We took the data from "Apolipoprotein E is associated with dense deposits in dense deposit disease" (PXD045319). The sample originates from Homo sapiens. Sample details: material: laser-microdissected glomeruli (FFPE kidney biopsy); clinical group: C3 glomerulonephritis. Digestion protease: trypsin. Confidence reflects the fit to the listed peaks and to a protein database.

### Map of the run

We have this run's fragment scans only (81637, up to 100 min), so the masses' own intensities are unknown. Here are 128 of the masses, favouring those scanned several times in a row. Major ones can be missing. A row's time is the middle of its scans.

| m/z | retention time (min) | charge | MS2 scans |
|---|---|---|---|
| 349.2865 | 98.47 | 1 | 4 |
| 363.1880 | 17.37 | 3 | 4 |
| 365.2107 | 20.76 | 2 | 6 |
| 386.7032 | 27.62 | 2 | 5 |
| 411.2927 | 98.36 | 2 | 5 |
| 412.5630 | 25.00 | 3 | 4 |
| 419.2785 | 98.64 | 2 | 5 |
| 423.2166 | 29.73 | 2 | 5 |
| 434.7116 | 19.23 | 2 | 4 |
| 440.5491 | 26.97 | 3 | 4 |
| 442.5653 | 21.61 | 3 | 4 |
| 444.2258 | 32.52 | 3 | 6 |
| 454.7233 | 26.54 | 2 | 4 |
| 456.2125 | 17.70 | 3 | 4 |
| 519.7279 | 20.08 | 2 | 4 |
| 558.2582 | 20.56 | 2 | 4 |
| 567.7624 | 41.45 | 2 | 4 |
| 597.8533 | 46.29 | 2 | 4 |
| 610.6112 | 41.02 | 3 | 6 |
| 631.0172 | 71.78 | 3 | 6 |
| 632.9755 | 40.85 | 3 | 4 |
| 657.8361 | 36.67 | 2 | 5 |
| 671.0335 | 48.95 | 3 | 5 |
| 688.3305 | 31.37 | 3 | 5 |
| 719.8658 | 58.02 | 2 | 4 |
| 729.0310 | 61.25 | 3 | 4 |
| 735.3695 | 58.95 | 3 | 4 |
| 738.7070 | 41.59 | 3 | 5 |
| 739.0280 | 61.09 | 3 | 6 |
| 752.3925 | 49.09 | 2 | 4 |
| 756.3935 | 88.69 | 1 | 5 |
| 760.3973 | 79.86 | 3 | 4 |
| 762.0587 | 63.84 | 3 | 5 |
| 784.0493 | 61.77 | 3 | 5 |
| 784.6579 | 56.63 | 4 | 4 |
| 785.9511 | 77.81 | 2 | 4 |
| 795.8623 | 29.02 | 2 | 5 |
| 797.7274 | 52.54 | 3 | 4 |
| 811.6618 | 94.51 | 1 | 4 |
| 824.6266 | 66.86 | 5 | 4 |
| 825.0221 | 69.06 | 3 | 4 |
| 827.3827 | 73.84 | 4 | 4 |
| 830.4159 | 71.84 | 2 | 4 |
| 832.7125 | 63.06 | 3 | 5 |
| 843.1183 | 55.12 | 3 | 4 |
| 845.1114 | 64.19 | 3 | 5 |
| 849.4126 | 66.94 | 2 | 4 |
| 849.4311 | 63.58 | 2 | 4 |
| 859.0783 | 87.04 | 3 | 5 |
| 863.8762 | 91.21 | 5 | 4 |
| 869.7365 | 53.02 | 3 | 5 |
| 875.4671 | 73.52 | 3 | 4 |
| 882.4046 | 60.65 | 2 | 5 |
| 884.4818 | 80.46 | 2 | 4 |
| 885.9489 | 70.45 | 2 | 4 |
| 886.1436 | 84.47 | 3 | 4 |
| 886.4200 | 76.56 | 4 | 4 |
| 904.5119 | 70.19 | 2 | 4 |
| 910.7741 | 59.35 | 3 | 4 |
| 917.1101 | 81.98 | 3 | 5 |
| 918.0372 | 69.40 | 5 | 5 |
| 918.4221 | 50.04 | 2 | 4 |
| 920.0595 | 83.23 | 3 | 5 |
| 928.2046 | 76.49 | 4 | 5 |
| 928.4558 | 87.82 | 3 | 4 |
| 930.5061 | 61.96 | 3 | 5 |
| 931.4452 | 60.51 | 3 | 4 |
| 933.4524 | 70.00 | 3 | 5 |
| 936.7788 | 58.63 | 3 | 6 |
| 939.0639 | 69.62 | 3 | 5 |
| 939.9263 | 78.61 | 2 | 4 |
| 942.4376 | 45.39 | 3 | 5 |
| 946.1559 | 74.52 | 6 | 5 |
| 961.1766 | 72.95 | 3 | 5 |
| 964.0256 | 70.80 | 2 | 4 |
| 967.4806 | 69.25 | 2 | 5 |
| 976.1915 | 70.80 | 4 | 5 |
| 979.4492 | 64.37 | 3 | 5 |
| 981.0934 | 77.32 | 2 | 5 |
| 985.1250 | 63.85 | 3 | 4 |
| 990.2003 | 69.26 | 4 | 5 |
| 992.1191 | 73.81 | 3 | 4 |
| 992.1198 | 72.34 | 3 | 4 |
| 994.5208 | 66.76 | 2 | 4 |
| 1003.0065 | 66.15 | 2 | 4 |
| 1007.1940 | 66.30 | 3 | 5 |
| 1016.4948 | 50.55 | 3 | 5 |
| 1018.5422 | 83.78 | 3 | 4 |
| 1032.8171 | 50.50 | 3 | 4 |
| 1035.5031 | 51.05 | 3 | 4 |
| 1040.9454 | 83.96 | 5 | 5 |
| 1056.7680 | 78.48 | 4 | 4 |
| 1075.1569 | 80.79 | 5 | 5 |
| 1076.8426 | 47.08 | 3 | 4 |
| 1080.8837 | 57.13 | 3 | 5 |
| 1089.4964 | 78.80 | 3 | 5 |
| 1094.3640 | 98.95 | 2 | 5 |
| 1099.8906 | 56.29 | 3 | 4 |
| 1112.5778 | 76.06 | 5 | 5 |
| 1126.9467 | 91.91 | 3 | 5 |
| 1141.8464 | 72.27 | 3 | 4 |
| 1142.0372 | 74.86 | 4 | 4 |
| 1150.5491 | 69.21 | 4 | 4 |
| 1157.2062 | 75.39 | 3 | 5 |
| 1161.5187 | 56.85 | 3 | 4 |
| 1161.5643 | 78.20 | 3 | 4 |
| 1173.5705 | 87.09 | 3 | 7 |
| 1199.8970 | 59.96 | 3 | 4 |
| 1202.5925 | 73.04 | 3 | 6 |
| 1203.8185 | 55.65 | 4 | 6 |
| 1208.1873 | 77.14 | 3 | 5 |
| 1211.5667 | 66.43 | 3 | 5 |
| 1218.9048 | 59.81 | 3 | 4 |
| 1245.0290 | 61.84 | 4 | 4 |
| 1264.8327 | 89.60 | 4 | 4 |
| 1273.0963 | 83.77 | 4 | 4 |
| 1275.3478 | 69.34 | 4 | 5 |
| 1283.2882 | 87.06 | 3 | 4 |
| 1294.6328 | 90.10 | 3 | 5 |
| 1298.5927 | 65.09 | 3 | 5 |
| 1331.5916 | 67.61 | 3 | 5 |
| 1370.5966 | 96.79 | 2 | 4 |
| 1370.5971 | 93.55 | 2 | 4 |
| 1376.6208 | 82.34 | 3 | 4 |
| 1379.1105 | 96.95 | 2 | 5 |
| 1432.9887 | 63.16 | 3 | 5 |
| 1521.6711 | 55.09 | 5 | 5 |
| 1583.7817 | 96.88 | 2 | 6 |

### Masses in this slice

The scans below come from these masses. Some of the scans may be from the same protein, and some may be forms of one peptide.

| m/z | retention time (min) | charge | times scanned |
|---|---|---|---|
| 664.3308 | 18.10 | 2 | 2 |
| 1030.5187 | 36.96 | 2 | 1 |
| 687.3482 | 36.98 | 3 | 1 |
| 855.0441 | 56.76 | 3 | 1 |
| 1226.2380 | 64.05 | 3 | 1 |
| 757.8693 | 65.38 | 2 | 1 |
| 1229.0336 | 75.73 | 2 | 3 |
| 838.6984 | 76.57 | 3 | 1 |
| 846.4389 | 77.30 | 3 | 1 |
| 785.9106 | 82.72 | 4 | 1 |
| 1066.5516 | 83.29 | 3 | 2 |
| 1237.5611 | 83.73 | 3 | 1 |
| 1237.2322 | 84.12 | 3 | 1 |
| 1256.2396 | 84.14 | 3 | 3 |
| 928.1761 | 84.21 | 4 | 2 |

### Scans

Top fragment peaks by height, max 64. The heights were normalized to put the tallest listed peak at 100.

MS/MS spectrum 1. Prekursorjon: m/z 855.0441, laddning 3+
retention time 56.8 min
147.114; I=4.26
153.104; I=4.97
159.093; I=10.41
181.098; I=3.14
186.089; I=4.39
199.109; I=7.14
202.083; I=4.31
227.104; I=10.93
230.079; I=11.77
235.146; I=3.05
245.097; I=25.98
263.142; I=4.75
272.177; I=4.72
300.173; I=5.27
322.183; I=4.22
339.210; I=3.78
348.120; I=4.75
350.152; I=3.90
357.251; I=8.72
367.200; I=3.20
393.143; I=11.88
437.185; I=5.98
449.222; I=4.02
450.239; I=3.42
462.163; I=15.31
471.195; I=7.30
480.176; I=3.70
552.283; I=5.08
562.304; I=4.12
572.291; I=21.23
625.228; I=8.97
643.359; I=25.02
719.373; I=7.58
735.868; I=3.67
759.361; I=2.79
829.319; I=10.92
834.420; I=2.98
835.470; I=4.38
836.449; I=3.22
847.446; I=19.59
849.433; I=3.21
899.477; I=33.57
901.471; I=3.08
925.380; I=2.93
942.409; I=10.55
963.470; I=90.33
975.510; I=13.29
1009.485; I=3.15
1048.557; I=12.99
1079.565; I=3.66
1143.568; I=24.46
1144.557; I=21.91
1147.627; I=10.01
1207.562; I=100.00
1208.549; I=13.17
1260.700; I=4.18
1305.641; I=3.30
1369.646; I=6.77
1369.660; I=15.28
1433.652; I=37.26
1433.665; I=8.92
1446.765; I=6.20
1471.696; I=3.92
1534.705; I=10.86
Annotation:
y1 +K 147.114
y3 +PL 357.251
y6 +SM(ox)Q 719.373
y8 +PM(ox) 963.470
y10 +PM(ox) 1207.562
y12 +PE 1433.652
y13 +T 1534.705
b2 +ND 230.079
b3 +Y 393.143
b4 +S 480.176
b6 +YW 829.319
b7 +L 942.409
y8-CH4SO 899.477
y10-CH4SO 1143.568
y12-CH4SO 1369.660
b4-H2O 462.163
b5-H2O 625.228
b7-NH3 925.380
a2 202.083
internal-TP-H2O 181.098
internal-TP 199.109
internal-PE 227.104
internal-PM(ox) 245.097
internal-WL-CO 272.177
internal-WL 300.173
internal-YW 350.152
internal-SYW 437.185
internal-PEPM(ox) 471.195
Imm-W 159.093
Candidate: NDYSYWLSTPEPM(ox)PM(ox)SM(ox)QPLK (prob. 35%); alternatively NDYSYWLSTPEP(ox)MPM(ox)SM(ox)QPLK (prob. 20%); alternatively NDYSYWLSTPEPM(ox)P(ox)MSM(ox)QPLK (prob. 15%); alternatively NDYSYWLSTPEP(ox)MP(ox)MSM(ox)QPLK (prob. 5%); alternatively another sequence or form (prob. 25%)
Localization is not certain.

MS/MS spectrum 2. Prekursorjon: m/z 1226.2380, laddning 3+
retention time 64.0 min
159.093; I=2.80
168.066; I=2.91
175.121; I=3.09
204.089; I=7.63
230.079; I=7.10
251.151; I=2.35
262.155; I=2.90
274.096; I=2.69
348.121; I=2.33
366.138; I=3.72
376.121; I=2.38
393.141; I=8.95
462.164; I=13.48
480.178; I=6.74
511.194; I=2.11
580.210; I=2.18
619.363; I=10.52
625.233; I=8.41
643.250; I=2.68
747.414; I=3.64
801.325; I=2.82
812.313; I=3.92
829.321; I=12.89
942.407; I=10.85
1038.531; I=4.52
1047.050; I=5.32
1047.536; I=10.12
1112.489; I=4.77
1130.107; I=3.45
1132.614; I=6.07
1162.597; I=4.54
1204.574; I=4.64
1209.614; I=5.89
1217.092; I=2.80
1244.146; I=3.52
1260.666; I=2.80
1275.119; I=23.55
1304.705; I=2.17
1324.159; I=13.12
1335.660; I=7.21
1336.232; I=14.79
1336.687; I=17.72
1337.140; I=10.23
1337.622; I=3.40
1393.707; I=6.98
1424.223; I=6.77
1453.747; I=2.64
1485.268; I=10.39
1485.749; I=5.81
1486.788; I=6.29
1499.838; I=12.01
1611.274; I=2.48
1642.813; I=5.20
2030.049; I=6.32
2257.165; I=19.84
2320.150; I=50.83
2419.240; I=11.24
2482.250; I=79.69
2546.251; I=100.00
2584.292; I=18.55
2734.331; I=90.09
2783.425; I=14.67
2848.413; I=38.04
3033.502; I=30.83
Annotation: no ion series assigned
Candidate: no reliable match

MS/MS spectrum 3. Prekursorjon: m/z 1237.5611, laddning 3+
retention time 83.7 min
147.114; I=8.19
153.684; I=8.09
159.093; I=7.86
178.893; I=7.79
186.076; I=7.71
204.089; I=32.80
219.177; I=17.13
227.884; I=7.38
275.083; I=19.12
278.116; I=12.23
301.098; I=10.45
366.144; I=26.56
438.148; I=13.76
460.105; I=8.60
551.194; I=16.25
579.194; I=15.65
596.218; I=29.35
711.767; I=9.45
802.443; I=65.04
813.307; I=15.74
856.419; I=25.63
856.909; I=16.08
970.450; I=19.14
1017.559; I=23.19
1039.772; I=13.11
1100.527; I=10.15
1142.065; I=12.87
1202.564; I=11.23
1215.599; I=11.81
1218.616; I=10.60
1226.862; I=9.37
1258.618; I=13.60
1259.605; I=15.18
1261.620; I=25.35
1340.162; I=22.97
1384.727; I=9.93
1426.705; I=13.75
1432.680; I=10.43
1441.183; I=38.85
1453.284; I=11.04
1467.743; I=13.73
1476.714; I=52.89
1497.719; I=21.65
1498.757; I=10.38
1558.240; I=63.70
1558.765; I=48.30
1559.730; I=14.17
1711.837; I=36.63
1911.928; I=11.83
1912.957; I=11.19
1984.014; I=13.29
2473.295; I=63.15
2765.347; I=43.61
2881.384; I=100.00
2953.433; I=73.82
Annotation:
y1 +K 147.114
y7 802.443
y9 +SK 1017.559
y13 1497.719
y15 +DV 1711.837
y15²⁺ 856.419
y17 +TV 1911.928
y22²⁺ 1258.618
y23²⁺ +Y 1340.162
y25 +N(deam)S 2881.384
y25²⁺ 1441.183
y26²⁺ +A 1476.714
y27²⁺ +Y 1558.240
b5 596.218
y25-NH3²⁺ 1432.680
b3-H2O 301.098
b5-NH3 579.194
b7-NH3 813.307
internal-C(cam)N 275.083
internal-NY 278.116
internal-C(cam)NY 438.148
Imm-W 159.093
Candidate: GTC(cam)NYYAN(deam)SYSFWLATVDVSDMFSKPQSETLK (prob. 85%); alternatively another sequence or form (prob. 15%)

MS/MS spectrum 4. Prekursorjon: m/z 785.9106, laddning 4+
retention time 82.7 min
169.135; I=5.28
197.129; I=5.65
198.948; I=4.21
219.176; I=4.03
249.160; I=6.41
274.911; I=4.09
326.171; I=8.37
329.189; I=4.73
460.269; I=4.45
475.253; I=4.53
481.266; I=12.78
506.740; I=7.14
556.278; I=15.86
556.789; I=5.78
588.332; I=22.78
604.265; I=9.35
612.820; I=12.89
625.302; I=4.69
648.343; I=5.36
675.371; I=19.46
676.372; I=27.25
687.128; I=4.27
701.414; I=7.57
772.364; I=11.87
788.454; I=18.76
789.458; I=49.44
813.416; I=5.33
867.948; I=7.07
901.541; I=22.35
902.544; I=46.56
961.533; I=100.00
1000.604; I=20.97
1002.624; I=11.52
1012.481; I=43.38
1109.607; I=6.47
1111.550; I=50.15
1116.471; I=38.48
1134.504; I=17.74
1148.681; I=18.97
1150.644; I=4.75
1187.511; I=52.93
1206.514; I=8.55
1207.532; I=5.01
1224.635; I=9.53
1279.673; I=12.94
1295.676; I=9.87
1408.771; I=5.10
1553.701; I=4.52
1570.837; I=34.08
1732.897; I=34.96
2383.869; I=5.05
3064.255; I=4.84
Annotation:
y3 +WVR 460.269
y4 +Q 588.332
y5 +L 701.414
y7 +PY 961.533
y7²⁺ 481.266
y10 +GNF 1279.673
y14 1732.897
b9 1012.481
b9²⁺ 506.740
b10 +V 1111.550
b10²⁺ 556.278
b11 +I 1224.635
b11²⁺ 612.820
b12 +A 1295.676
b12²⁺ 648.343
b13 +L 1408.771
internal-PV-CO 169.135
internal-PV 197.129
internal-PVE 326.171
internal-PVEQGN 625.302
Candidate: SVHPYEVAEVIALPVEQGNFPYLQWVR (prob. 90%)

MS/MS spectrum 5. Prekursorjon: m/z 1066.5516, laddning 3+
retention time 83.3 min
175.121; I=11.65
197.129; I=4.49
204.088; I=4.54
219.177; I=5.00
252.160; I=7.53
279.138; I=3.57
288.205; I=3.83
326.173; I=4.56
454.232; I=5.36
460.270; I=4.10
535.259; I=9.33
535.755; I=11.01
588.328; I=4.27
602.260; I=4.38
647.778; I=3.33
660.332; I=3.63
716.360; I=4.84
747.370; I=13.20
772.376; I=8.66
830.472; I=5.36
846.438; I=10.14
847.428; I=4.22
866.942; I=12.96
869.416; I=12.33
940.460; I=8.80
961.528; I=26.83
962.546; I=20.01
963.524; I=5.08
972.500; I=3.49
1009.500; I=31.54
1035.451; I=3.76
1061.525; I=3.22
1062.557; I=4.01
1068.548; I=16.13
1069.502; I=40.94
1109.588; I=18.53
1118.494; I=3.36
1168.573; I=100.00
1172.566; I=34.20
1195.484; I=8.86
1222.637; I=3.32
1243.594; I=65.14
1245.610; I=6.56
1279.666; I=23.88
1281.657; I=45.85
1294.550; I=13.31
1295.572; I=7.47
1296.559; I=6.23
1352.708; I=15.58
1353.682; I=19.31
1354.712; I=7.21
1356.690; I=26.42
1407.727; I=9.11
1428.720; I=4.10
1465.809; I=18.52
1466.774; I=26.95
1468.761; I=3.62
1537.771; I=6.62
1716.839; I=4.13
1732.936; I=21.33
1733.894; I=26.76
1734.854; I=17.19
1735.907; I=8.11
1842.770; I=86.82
Annotation:
y1 +R 175.121
y3 +WV 460.270
y4 +Q 588.328
y7 +PYL 961.528
y9 +NF 1222.637
y10 +G 1279.666
y11 +Q 1407.727
y14²⁺ +PVE 866.942
b7 869.416
b8 +A 940.460
b9 +E 1069.502
b9²⁺ 535.259
b10 +V 1168.573
b11 +I 1281.657
b12 +A 1352.708
internal-PVE 326.173
internal-PVEQ 454.232
Candidate: SVH(cam)PYEVAEVIALPVEQGNFPYLQWVR (prob. 35%); alternatively (cam)-SVHPYEVAEVIALPVEQGNFPYLQWVR (prob. 25%); alternatively another sequence or form (prob. 40%)
Localization is not certain.

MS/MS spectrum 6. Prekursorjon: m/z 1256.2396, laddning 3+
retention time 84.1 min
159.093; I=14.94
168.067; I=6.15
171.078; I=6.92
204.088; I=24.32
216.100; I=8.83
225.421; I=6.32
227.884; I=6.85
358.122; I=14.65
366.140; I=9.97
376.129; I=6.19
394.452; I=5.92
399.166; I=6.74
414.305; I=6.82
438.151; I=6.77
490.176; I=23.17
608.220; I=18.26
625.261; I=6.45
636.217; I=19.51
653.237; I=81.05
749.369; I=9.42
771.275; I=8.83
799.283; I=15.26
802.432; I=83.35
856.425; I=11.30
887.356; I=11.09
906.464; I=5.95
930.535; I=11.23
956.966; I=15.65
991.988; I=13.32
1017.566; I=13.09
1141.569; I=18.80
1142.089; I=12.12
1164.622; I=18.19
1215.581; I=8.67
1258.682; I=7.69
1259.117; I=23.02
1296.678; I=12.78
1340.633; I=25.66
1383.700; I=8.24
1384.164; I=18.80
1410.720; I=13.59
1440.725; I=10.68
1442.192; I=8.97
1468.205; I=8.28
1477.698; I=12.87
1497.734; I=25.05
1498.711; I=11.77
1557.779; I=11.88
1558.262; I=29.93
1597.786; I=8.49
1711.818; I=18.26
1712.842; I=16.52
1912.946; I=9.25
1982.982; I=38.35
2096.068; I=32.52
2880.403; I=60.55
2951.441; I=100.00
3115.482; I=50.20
Against scan 3, this peptide measures about 56.04 Da heavier. Recurring here: that scan's y7, y9, y13, y15 and y15²⁺.
Annotation:
y7 802.432
y8 +K 930.535
y9 +S 1017.566
y10 +F 1164.622
y12 +DM 1410.720
y13 +S 1497.734
y13²⁺ 749.369
y15 +DV 1711.818
y15²⁺ 856.425
y18 +ATV 1982.982
y18²⁺ 991.988
y19 +L 2096.068
y20²⁺ +W 1141.569
y25 2880.403
y26 +A 2951.441
b2 +(cam)-GT 216.100
b3 +C(cam) 376.129
b4 +N 490.176
b5 +Y 653.237
b3-H2O 358.122
b5-NH3 636.217
b6-NH3 799.283
Imm-W 159.093
Candidate: (cam)-GTC(cam)NYYANSYSFWLATVDVSDMFSKPQSETLK (prob. 70%); alternatively another sequence or form (prob. 30%)

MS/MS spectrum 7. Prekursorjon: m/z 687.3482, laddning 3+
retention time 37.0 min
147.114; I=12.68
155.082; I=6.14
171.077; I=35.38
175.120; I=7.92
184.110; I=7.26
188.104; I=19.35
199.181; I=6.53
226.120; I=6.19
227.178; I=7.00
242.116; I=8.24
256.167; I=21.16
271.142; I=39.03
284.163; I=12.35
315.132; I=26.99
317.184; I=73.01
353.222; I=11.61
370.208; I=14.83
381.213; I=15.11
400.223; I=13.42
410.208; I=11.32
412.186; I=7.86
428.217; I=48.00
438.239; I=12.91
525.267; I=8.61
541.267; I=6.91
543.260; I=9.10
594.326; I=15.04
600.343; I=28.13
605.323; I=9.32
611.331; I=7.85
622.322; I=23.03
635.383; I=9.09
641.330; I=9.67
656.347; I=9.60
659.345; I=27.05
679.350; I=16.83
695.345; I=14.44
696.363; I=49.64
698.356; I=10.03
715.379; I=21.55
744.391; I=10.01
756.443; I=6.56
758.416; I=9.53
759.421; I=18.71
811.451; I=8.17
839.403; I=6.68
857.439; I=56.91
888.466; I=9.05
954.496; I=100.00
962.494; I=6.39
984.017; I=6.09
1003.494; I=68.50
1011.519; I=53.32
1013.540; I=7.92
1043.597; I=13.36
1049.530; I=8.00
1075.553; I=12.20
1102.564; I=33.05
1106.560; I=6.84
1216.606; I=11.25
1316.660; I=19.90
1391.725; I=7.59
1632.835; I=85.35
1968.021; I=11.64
Annotation:
y1 +K 147.114
y3 +P(ox)G 317.184
y6 +P(ox)GL 600.343
y8 +GS 744.391
y9 +P(ox) 857.439
y10 +P 954.496
y11 +G 1011.519
y13²⁺ +PI 611.331
y15 +P(ox)G 1391.725
y15²⁺ 696.363
y18 +P(ox)GA 1632.835
b4 315.132
b5 +I 428.217
b6 +P(ox) 541.267
b10 839.403
b12 +PI 1049.530
b13 +G 1106.560
b15 +PP(ox) 1316.660
b5-H2O 410.208
a5 400.223
internal-GP 155.082
internal-P(ox)G 171.077
internal-P(ox)GA 242.116
internal-P(ox)GI 284.163
internal-P(ox)GPI 381.213
internal-P(ox)GAP(ox)G 412.186
internal-P(ox)GPIG 438.239
internal-P(ox)GIP(ox)GA 525.267
Candidate: GSP(ox)GIP(ox)GAP(ox)GPIGPP(ox)GSP(ox)GLP(ox)GK (prob. 70%); alternatively another sequence or form (prob. 30%)

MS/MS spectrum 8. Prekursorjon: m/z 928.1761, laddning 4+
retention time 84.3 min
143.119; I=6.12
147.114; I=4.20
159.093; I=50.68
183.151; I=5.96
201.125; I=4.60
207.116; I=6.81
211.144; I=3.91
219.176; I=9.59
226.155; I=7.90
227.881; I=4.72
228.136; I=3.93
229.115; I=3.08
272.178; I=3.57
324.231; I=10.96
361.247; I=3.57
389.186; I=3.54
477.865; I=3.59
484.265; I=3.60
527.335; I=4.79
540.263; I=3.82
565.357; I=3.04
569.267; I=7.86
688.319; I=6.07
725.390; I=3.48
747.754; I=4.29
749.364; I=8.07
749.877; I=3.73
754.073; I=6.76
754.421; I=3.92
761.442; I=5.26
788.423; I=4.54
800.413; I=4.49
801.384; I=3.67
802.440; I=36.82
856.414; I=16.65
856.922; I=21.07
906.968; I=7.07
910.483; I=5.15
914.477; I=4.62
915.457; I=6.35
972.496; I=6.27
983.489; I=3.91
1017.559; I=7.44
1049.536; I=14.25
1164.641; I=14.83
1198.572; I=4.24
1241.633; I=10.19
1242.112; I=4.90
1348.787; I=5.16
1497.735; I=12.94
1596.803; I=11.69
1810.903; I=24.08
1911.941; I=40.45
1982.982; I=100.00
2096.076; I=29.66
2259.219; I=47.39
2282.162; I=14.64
Relative to scan 3, this peptide measures about 0.99 Da lighter. Shared peaks include scan 3's y1, y7, y9, y13, y15²⁺ and y17.
Annotation:
y1 +K 147.114
y3 +TL 361.247
y7 802.440
y9 +SK 1017.559
y10 +F 1164.641
y13 +SDM 1497.735
y13²⁺ 749.364
y14 +V 1596.803
y15²⁺ +D 856.414
y16 +V 1810.903
y17 +T 1911.941
y18 +A 1982.982
y19 +L 2096.076
y20 +W 2282.162
y18-NH3²⁺ 983.489
internal-TV 201.125
internal-KP 226.155
Imm-W 159.093
y15²⁺ iso1 856.922
Candidate: GTC(cam)NYYANSYSFWLATVDVSDMFSKPQSETLK (prob. 90%)

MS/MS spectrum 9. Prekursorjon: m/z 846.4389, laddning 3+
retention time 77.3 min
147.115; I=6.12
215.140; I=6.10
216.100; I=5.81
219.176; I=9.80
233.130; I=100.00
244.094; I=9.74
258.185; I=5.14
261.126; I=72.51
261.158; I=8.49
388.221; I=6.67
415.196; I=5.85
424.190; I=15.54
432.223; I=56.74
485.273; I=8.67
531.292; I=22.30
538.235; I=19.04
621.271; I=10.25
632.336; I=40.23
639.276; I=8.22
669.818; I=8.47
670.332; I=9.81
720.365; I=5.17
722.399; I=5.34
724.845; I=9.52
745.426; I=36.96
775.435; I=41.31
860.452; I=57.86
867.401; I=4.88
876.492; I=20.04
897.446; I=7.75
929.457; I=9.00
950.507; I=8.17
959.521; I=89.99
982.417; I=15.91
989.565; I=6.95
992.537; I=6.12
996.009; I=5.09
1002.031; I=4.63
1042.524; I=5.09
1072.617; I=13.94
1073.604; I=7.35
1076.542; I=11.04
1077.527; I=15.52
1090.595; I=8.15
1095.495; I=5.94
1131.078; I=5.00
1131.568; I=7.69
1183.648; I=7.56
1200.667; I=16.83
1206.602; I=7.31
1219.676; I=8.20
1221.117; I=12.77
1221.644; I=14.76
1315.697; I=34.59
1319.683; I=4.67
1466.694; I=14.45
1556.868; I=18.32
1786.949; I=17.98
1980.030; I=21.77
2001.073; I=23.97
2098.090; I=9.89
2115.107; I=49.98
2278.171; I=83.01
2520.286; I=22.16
Annotation:
y1 +K 147.115
y6 775.435
y6²⁺ 388.221
y7 +T 876.492
y8 +L 989.565
y9 +T 1090.595
y10 +E 1219.676
y16 1980.030
b8 929.457
b9 +F 1076.542
y9-H2O 1072.617
y9-NH3 1073.604
y12-H2O²⁺ 722.399
y14-H2O²⁺ 860.452
Candidate: TDVNKIEEFLEETLTPEK(me)YPK (prob. 25%); alternatively TDVNKIEEFLEETLTPE(me)KYPK (prob. 5%); alternatively TDVNKIEEFLEETLTPEKYPK(me) (prob. 5%); alternatively another sequence or form (prob. 65%)
Localization is not certain.

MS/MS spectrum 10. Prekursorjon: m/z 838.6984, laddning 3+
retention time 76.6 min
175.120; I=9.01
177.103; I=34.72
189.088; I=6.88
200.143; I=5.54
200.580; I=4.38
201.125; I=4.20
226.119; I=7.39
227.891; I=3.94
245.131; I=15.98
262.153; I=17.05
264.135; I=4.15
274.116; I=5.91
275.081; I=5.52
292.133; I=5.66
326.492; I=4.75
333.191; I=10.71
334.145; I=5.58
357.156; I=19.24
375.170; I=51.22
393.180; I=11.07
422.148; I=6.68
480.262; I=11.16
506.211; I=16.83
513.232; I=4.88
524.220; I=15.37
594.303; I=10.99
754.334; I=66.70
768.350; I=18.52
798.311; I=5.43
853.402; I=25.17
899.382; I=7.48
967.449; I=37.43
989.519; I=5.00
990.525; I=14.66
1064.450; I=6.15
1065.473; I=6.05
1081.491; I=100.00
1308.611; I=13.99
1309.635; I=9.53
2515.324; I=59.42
Annotation:
y1 +R 175.120
y2 +S 262.153
y3 +A 333.191
y4 +F 480.262
y5 +N 594.303
y6 +C(cam) 754.334
y7 +V 853.402
y8 +N 967.449
y9 +N 1081.491
y11 +NI 1308.611
b2 +(cam)-FS 292.133
b3 +T 393.180
b4 +M 524.220
b6 +PF 768.350
b7 +M 899.382
b2-H2O 274.116
b3-H2O 375.170
b4-H2O 506.211
a1 177.103
a2 264.135
internal-ST 189.088
internal-PF 245.131
internal-C(cam)N 275.081
Candidate: (cam)-FSTMPFMFC(cam)NINNVC(cam)NFASR (prob. 75%); alternatively another sequence or form (prob. 25%)

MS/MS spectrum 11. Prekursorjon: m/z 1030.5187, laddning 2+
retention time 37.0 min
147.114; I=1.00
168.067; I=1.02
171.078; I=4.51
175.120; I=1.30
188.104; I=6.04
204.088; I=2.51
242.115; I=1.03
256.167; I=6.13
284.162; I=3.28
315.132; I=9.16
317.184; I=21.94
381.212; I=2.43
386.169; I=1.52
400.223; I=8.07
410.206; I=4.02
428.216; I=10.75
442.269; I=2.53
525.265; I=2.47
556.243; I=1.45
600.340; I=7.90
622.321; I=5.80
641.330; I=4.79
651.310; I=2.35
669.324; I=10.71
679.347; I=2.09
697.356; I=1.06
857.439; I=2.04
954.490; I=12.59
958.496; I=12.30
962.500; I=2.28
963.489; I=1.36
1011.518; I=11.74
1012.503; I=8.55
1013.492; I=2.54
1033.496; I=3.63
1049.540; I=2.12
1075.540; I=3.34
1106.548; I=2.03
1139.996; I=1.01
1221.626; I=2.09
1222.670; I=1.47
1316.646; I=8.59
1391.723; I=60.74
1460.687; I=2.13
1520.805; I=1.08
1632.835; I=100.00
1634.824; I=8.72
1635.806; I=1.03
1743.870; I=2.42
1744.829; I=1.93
Annotation:
y1 +K 147.114
y3 +P(ox)G 317.184
y6 +P(ox)GL 600.340
y9 +P(ox)GS 857.439
y10 +P 954.490
y11 +G 1011.518
y15 1391.723
y18 +P(ox)GA 1632.835
y21²⁺ +P(ox)GI 958.496
b4 315.132
b5 +I 428.216
b8 +P(ox)GA 669.324
b12 1049.540
b13 +G 1106.548
b15 +PP(ox) 1316.646
b17 +GS 1460.687
b20 +P(ox)GL 1743.870
b5-H2O 410.206
b8-H2O 651.310
a5 400.223
a8 641.330
internal-P(ox)G 171.078
internal-P(ox)GA 242.115
internal-P(ox)GI 284.162
Candidate: GSP(ox)GIP(ox)GAP(ox)GPIGPP(ox)GSP(ox)GLP(ox)GK (prob. 60%); alternatively another sequence or form (prob. 40%)

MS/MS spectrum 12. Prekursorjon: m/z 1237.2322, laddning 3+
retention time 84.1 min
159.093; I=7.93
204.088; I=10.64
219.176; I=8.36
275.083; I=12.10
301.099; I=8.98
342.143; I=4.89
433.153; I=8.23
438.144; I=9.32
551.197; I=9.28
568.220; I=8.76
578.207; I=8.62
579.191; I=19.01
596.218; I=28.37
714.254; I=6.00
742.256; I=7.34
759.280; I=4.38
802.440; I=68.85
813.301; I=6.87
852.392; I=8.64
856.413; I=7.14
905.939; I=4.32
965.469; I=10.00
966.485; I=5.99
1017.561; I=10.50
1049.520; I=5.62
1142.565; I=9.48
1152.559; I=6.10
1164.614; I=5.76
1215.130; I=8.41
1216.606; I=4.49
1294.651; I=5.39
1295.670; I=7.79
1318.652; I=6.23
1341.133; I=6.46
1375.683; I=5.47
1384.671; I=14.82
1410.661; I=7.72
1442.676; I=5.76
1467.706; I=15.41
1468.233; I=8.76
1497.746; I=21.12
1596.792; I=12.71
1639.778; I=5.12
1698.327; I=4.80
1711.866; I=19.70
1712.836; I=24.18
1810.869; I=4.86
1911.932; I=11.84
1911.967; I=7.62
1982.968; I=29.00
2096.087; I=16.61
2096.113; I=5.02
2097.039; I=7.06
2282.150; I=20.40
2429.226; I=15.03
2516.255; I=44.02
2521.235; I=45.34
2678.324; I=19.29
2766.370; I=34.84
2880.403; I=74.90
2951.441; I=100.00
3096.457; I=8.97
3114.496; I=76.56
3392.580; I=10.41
Same neutral mass as scan 8, in a different charge state and at about the same time. Shared peaks include scan 8's y13, y14, y15²⁺, y16, y17, y18, y19 and y20.
Annotation:
y7 802.440
y9 +SK 1017.561
y10 +F 1164.614
y11 +M 1295.670
y13 +SD 1497.746
y14 +V 1596.792
y15²⁺ +D 856.413
y16 +V 1810.869
y16²⁺ 905.939
y17 +T 1911.932
y18 +A 1982.968
y19 +L 2096.087
y20 +W 2282.150
y21 +F 2429.226
y21²⁺ 1215.130
y22 +S 2516.255
y24 +SY 2766.370
y25 +N 2880.403
y26 +A 2951.441
y27 +Y 3114.496
b4 433.153
b5 +Y 596.218
b6 +Y 759.280
y26-NH3²⁺ 1467.706
y27-H2O 3096.457
b3-H2O 301.099
b5-H2O 578.207
b5-NH3 579.191
b6-NH3 742.256
b7-NH3 813.301
a5 568.220
internal-C(cam)N 275.083
internal-C(cam)NY 438.144
Imm-W 159.093
Candidate: GTC(cam)NYYANSYSFWLATVDVSDMFSKPQSETLK (prob. 99%)

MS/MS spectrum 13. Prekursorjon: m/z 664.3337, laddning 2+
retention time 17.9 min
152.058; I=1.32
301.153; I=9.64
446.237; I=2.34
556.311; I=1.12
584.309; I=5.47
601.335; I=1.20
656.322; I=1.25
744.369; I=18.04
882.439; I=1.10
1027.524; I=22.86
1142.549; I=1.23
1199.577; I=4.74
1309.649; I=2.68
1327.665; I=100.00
Annotation:
y4 446.237
y7 +P(ox)GQ 744.369
y10 +P(ox)GL 1027.524
y11 +D 1142.549
y12 +G 1199.577
b3 +KGD 301.153
b6 +P(ox)GL 584.309
b9 +P(ox)GQ 882.439
a6 556.311
precursor 1327.665
Candidate: KGDP(ox)GLP(ox)GQP(ox)GTR (prob. 40%); alternatively another sequence or form (prob. 60%)

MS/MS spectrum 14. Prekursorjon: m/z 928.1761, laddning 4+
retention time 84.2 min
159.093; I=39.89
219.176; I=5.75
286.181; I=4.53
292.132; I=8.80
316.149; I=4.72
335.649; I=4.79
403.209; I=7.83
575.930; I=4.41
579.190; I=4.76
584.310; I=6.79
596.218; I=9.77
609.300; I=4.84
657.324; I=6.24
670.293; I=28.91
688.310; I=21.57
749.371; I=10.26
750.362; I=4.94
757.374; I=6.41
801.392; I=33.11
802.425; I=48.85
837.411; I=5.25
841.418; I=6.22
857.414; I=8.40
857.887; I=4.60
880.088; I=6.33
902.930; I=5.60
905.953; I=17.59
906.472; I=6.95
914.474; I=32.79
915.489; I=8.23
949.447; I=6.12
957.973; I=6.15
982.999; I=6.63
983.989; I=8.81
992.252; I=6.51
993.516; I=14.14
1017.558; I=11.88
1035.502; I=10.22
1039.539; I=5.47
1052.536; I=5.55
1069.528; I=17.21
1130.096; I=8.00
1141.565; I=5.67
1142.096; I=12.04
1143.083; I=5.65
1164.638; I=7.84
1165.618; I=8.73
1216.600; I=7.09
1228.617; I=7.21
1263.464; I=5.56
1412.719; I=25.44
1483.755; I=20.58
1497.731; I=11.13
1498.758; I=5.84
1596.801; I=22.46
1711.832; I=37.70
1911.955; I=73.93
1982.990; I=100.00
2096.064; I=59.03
The same precursor as scan 8 and at about the same time. Recurring here: scan 8's y9, y10, y13, y13²⁺, y14, y17, y18 and y19.
Annotation:
y7 802.425
y9 +SK 1017.558
y10 +F 1164.638
y13 +SDM 1497.731
y13²⁺ 749.371
y14 +V 1596.801
y15 +D 1711.832
y16²⁺ +V 905.953
y17 +T 1911.955
y18 +A 1982.990
y19 +L 2096.064
y20²⁺ +W 1141.565
b5 596.218
y18-H2O²⁺ 982.999
y19-H2O²⁺ 1039.539
b5-NH3 579.190
b11-H2O 1263.464
internal-TVD 316.149
Imm-W 159.093
Candidate: GTC(cam)NYYANSYSFWLATVDVSDMFSKPQSETLK (prob. 90%)

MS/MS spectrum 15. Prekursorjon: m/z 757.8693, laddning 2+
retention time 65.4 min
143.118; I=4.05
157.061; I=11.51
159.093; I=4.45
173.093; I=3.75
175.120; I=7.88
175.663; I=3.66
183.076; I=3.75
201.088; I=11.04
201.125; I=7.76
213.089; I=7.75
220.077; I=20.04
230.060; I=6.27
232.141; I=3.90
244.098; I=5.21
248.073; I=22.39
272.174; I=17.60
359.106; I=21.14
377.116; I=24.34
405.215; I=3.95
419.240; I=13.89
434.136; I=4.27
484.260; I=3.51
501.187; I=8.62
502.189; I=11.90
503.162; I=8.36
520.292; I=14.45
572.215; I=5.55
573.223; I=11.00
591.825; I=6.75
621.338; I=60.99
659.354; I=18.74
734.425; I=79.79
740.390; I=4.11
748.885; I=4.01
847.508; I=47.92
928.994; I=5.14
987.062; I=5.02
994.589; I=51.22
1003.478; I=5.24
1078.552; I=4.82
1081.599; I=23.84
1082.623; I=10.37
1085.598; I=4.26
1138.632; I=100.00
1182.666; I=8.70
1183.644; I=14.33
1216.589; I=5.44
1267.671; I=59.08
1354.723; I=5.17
Annotation:
y1 +R 175.120
y2 +P 272.174
y3 +F 419.240
y4 +T 520.292
y5 +T 621.338
y6 +L 734.425
y7 +L 847.508
y8 +F 994.589
y9 +S 1081.599
y10 +G 1138.632
y11 +E 1267.671
y12 +S 1354.723
b2 +C(cam)S 248.073
b3 +E 377.116
b4 +G 434.136
b2-H2O 230.060
b3-H2O 359.106
b5-H2O 503.162
a2 220.077
internal-GSFL 405.215
Candidate: C(cam)SEGSFLLTTFPR (prob. 99%)

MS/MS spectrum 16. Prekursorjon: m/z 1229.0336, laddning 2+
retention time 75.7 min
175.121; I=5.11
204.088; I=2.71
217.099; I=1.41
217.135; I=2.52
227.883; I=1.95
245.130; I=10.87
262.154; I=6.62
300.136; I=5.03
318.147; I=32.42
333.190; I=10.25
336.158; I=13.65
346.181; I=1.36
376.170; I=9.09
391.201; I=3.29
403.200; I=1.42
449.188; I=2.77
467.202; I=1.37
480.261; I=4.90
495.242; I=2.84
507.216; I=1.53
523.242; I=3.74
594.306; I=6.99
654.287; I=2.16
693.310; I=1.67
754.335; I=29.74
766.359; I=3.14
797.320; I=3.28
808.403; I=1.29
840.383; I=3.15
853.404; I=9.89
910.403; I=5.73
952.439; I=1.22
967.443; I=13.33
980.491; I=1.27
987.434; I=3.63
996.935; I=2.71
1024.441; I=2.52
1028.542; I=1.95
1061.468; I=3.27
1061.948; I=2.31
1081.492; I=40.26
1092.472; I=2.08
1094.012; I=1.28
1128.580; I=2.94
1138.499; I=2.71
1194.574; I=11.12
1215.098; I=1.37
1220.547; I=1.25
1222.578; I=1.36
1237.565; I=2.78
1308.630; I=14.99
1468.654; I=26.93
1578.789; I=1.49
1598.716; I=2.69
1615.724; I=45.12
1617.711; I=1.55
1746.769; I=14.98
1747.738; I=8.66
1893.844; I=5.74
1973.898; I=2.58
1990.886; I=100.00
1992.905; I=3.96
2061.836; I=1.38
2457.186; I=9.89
Annotation:
y1 +R 175.121
y2 +S 262.154
y3 +A 333.190
y4 +F 480.261
y5 +N 594.306
y6 +C(cam) 754.335
y7 +V 853.404
y8 +N 967.443
y9 +N 1081.492
y10 +I 1194.574
y11 +N 1308.630
y12 +C(cam) 1468.654
y13 +F 1615.724
y14 +M 1746.769
y15 +F 1893.844
y16 +P 1990.886
y17²⁺ +M 1061.468
b3 +FST 336.158
b4 +M 467.202
y2-NH3 245.130
y13-NH3 1598.716
y16-NH3²⁺ 987.434
b2-H2O 217.099
b3-H2O 318.147
b4-H2O 449.188
b6-H2O 693.310
internal-MPF 376.170
internal-MPFM 507.216
internal-PFMF 523.242
internal-PFMFC(cam)N 797.320
Candidate: FSTMPFMFC(cam)NINNVC(cam)NFASR (prob. 99%)

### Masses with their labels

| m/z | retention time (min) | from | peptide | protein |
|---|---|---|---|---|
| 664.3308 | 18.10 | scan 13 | KGDP(ox)GLP(ox)GQP(ox)GTR (only a guess) | COL4A5, if the peptide is right |
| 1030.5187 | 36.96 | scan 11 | GSP(ox)GIP(ox)GAP(ox)GPIGPP(ox)GSP(ox)GLP(ox)GK (uncertain) | COL4A5, if the peptide is right |
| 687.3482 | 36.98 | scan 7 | GSP(ox)GIP(ox)GAP(ox)GPIGPP(ox)GSP(ox)GLP(ox)GK (uncertain) | COL4A5, if the peptide is right |
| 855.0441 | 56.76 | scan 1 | NDYSYWLSTPEPM(ox)PM(ox)SM(ox)QPLK (only a guess) | COL4A5, if the peptide is right |
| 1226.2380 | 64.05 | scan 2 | unlabelled | - |
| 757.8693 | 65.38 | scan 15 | C(cam)SEGSFLLTTFPR | NONO |
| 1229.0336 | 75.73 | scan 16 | FSTMPFMFC(cam)NINNVC(cam)NFASR | COL4A5 |
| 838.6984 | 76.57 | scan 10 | (cam)-FSTMPFMFC(cam)NINNVC(cam)NFASR (uncertain) | COL4A5, if the peptide is right |
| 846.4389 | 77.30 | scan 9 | TDVNKIEEFLEETLTPEK(me)YPK (only a guess) | CLIC5, if the peptide is right |
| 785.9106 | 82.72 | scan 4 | SVHPYEVAEVIALPVEQGNFPYLQWVR | CUTA |
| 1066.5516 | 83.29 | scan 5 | SVH(cam)PYEVAEVIALPVEQGNFPYLQWVR (only a guess) | CUTA, if the peptide is right |
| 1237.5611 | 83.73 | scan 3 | GTC(cam)NYYAN(deam)SYSFWLATVDVSDMFSKPQSETLK | COL4A5 |
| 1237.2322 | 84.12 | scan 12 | GTC(cam)NYYANSYSFWLATVDVSDMFSKPQSETLK | COL4A5 |
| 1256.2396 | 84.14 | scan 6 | (cam)-GTC(cam)NYYANSYSFWLATVDVSDMFSKPQSETLK (uncertain) | COL4A5, if the peptide is right |
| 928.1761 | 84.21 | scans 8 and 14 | GTC(cam)NYYANSYSFWLATVDVSDMFSKPQSETLK | COL4A5 |

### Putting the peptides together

- Scans 3, 8, 12, 14 and 16: 2 peptides of Collagen alpha-5(IV) chain (COL4A5, P29400). These scans cover residues 1513-1532 and 1636-1667 of its 1685 residues. Scans 1, 6, 7, 10, 11 and 13 may belong here too.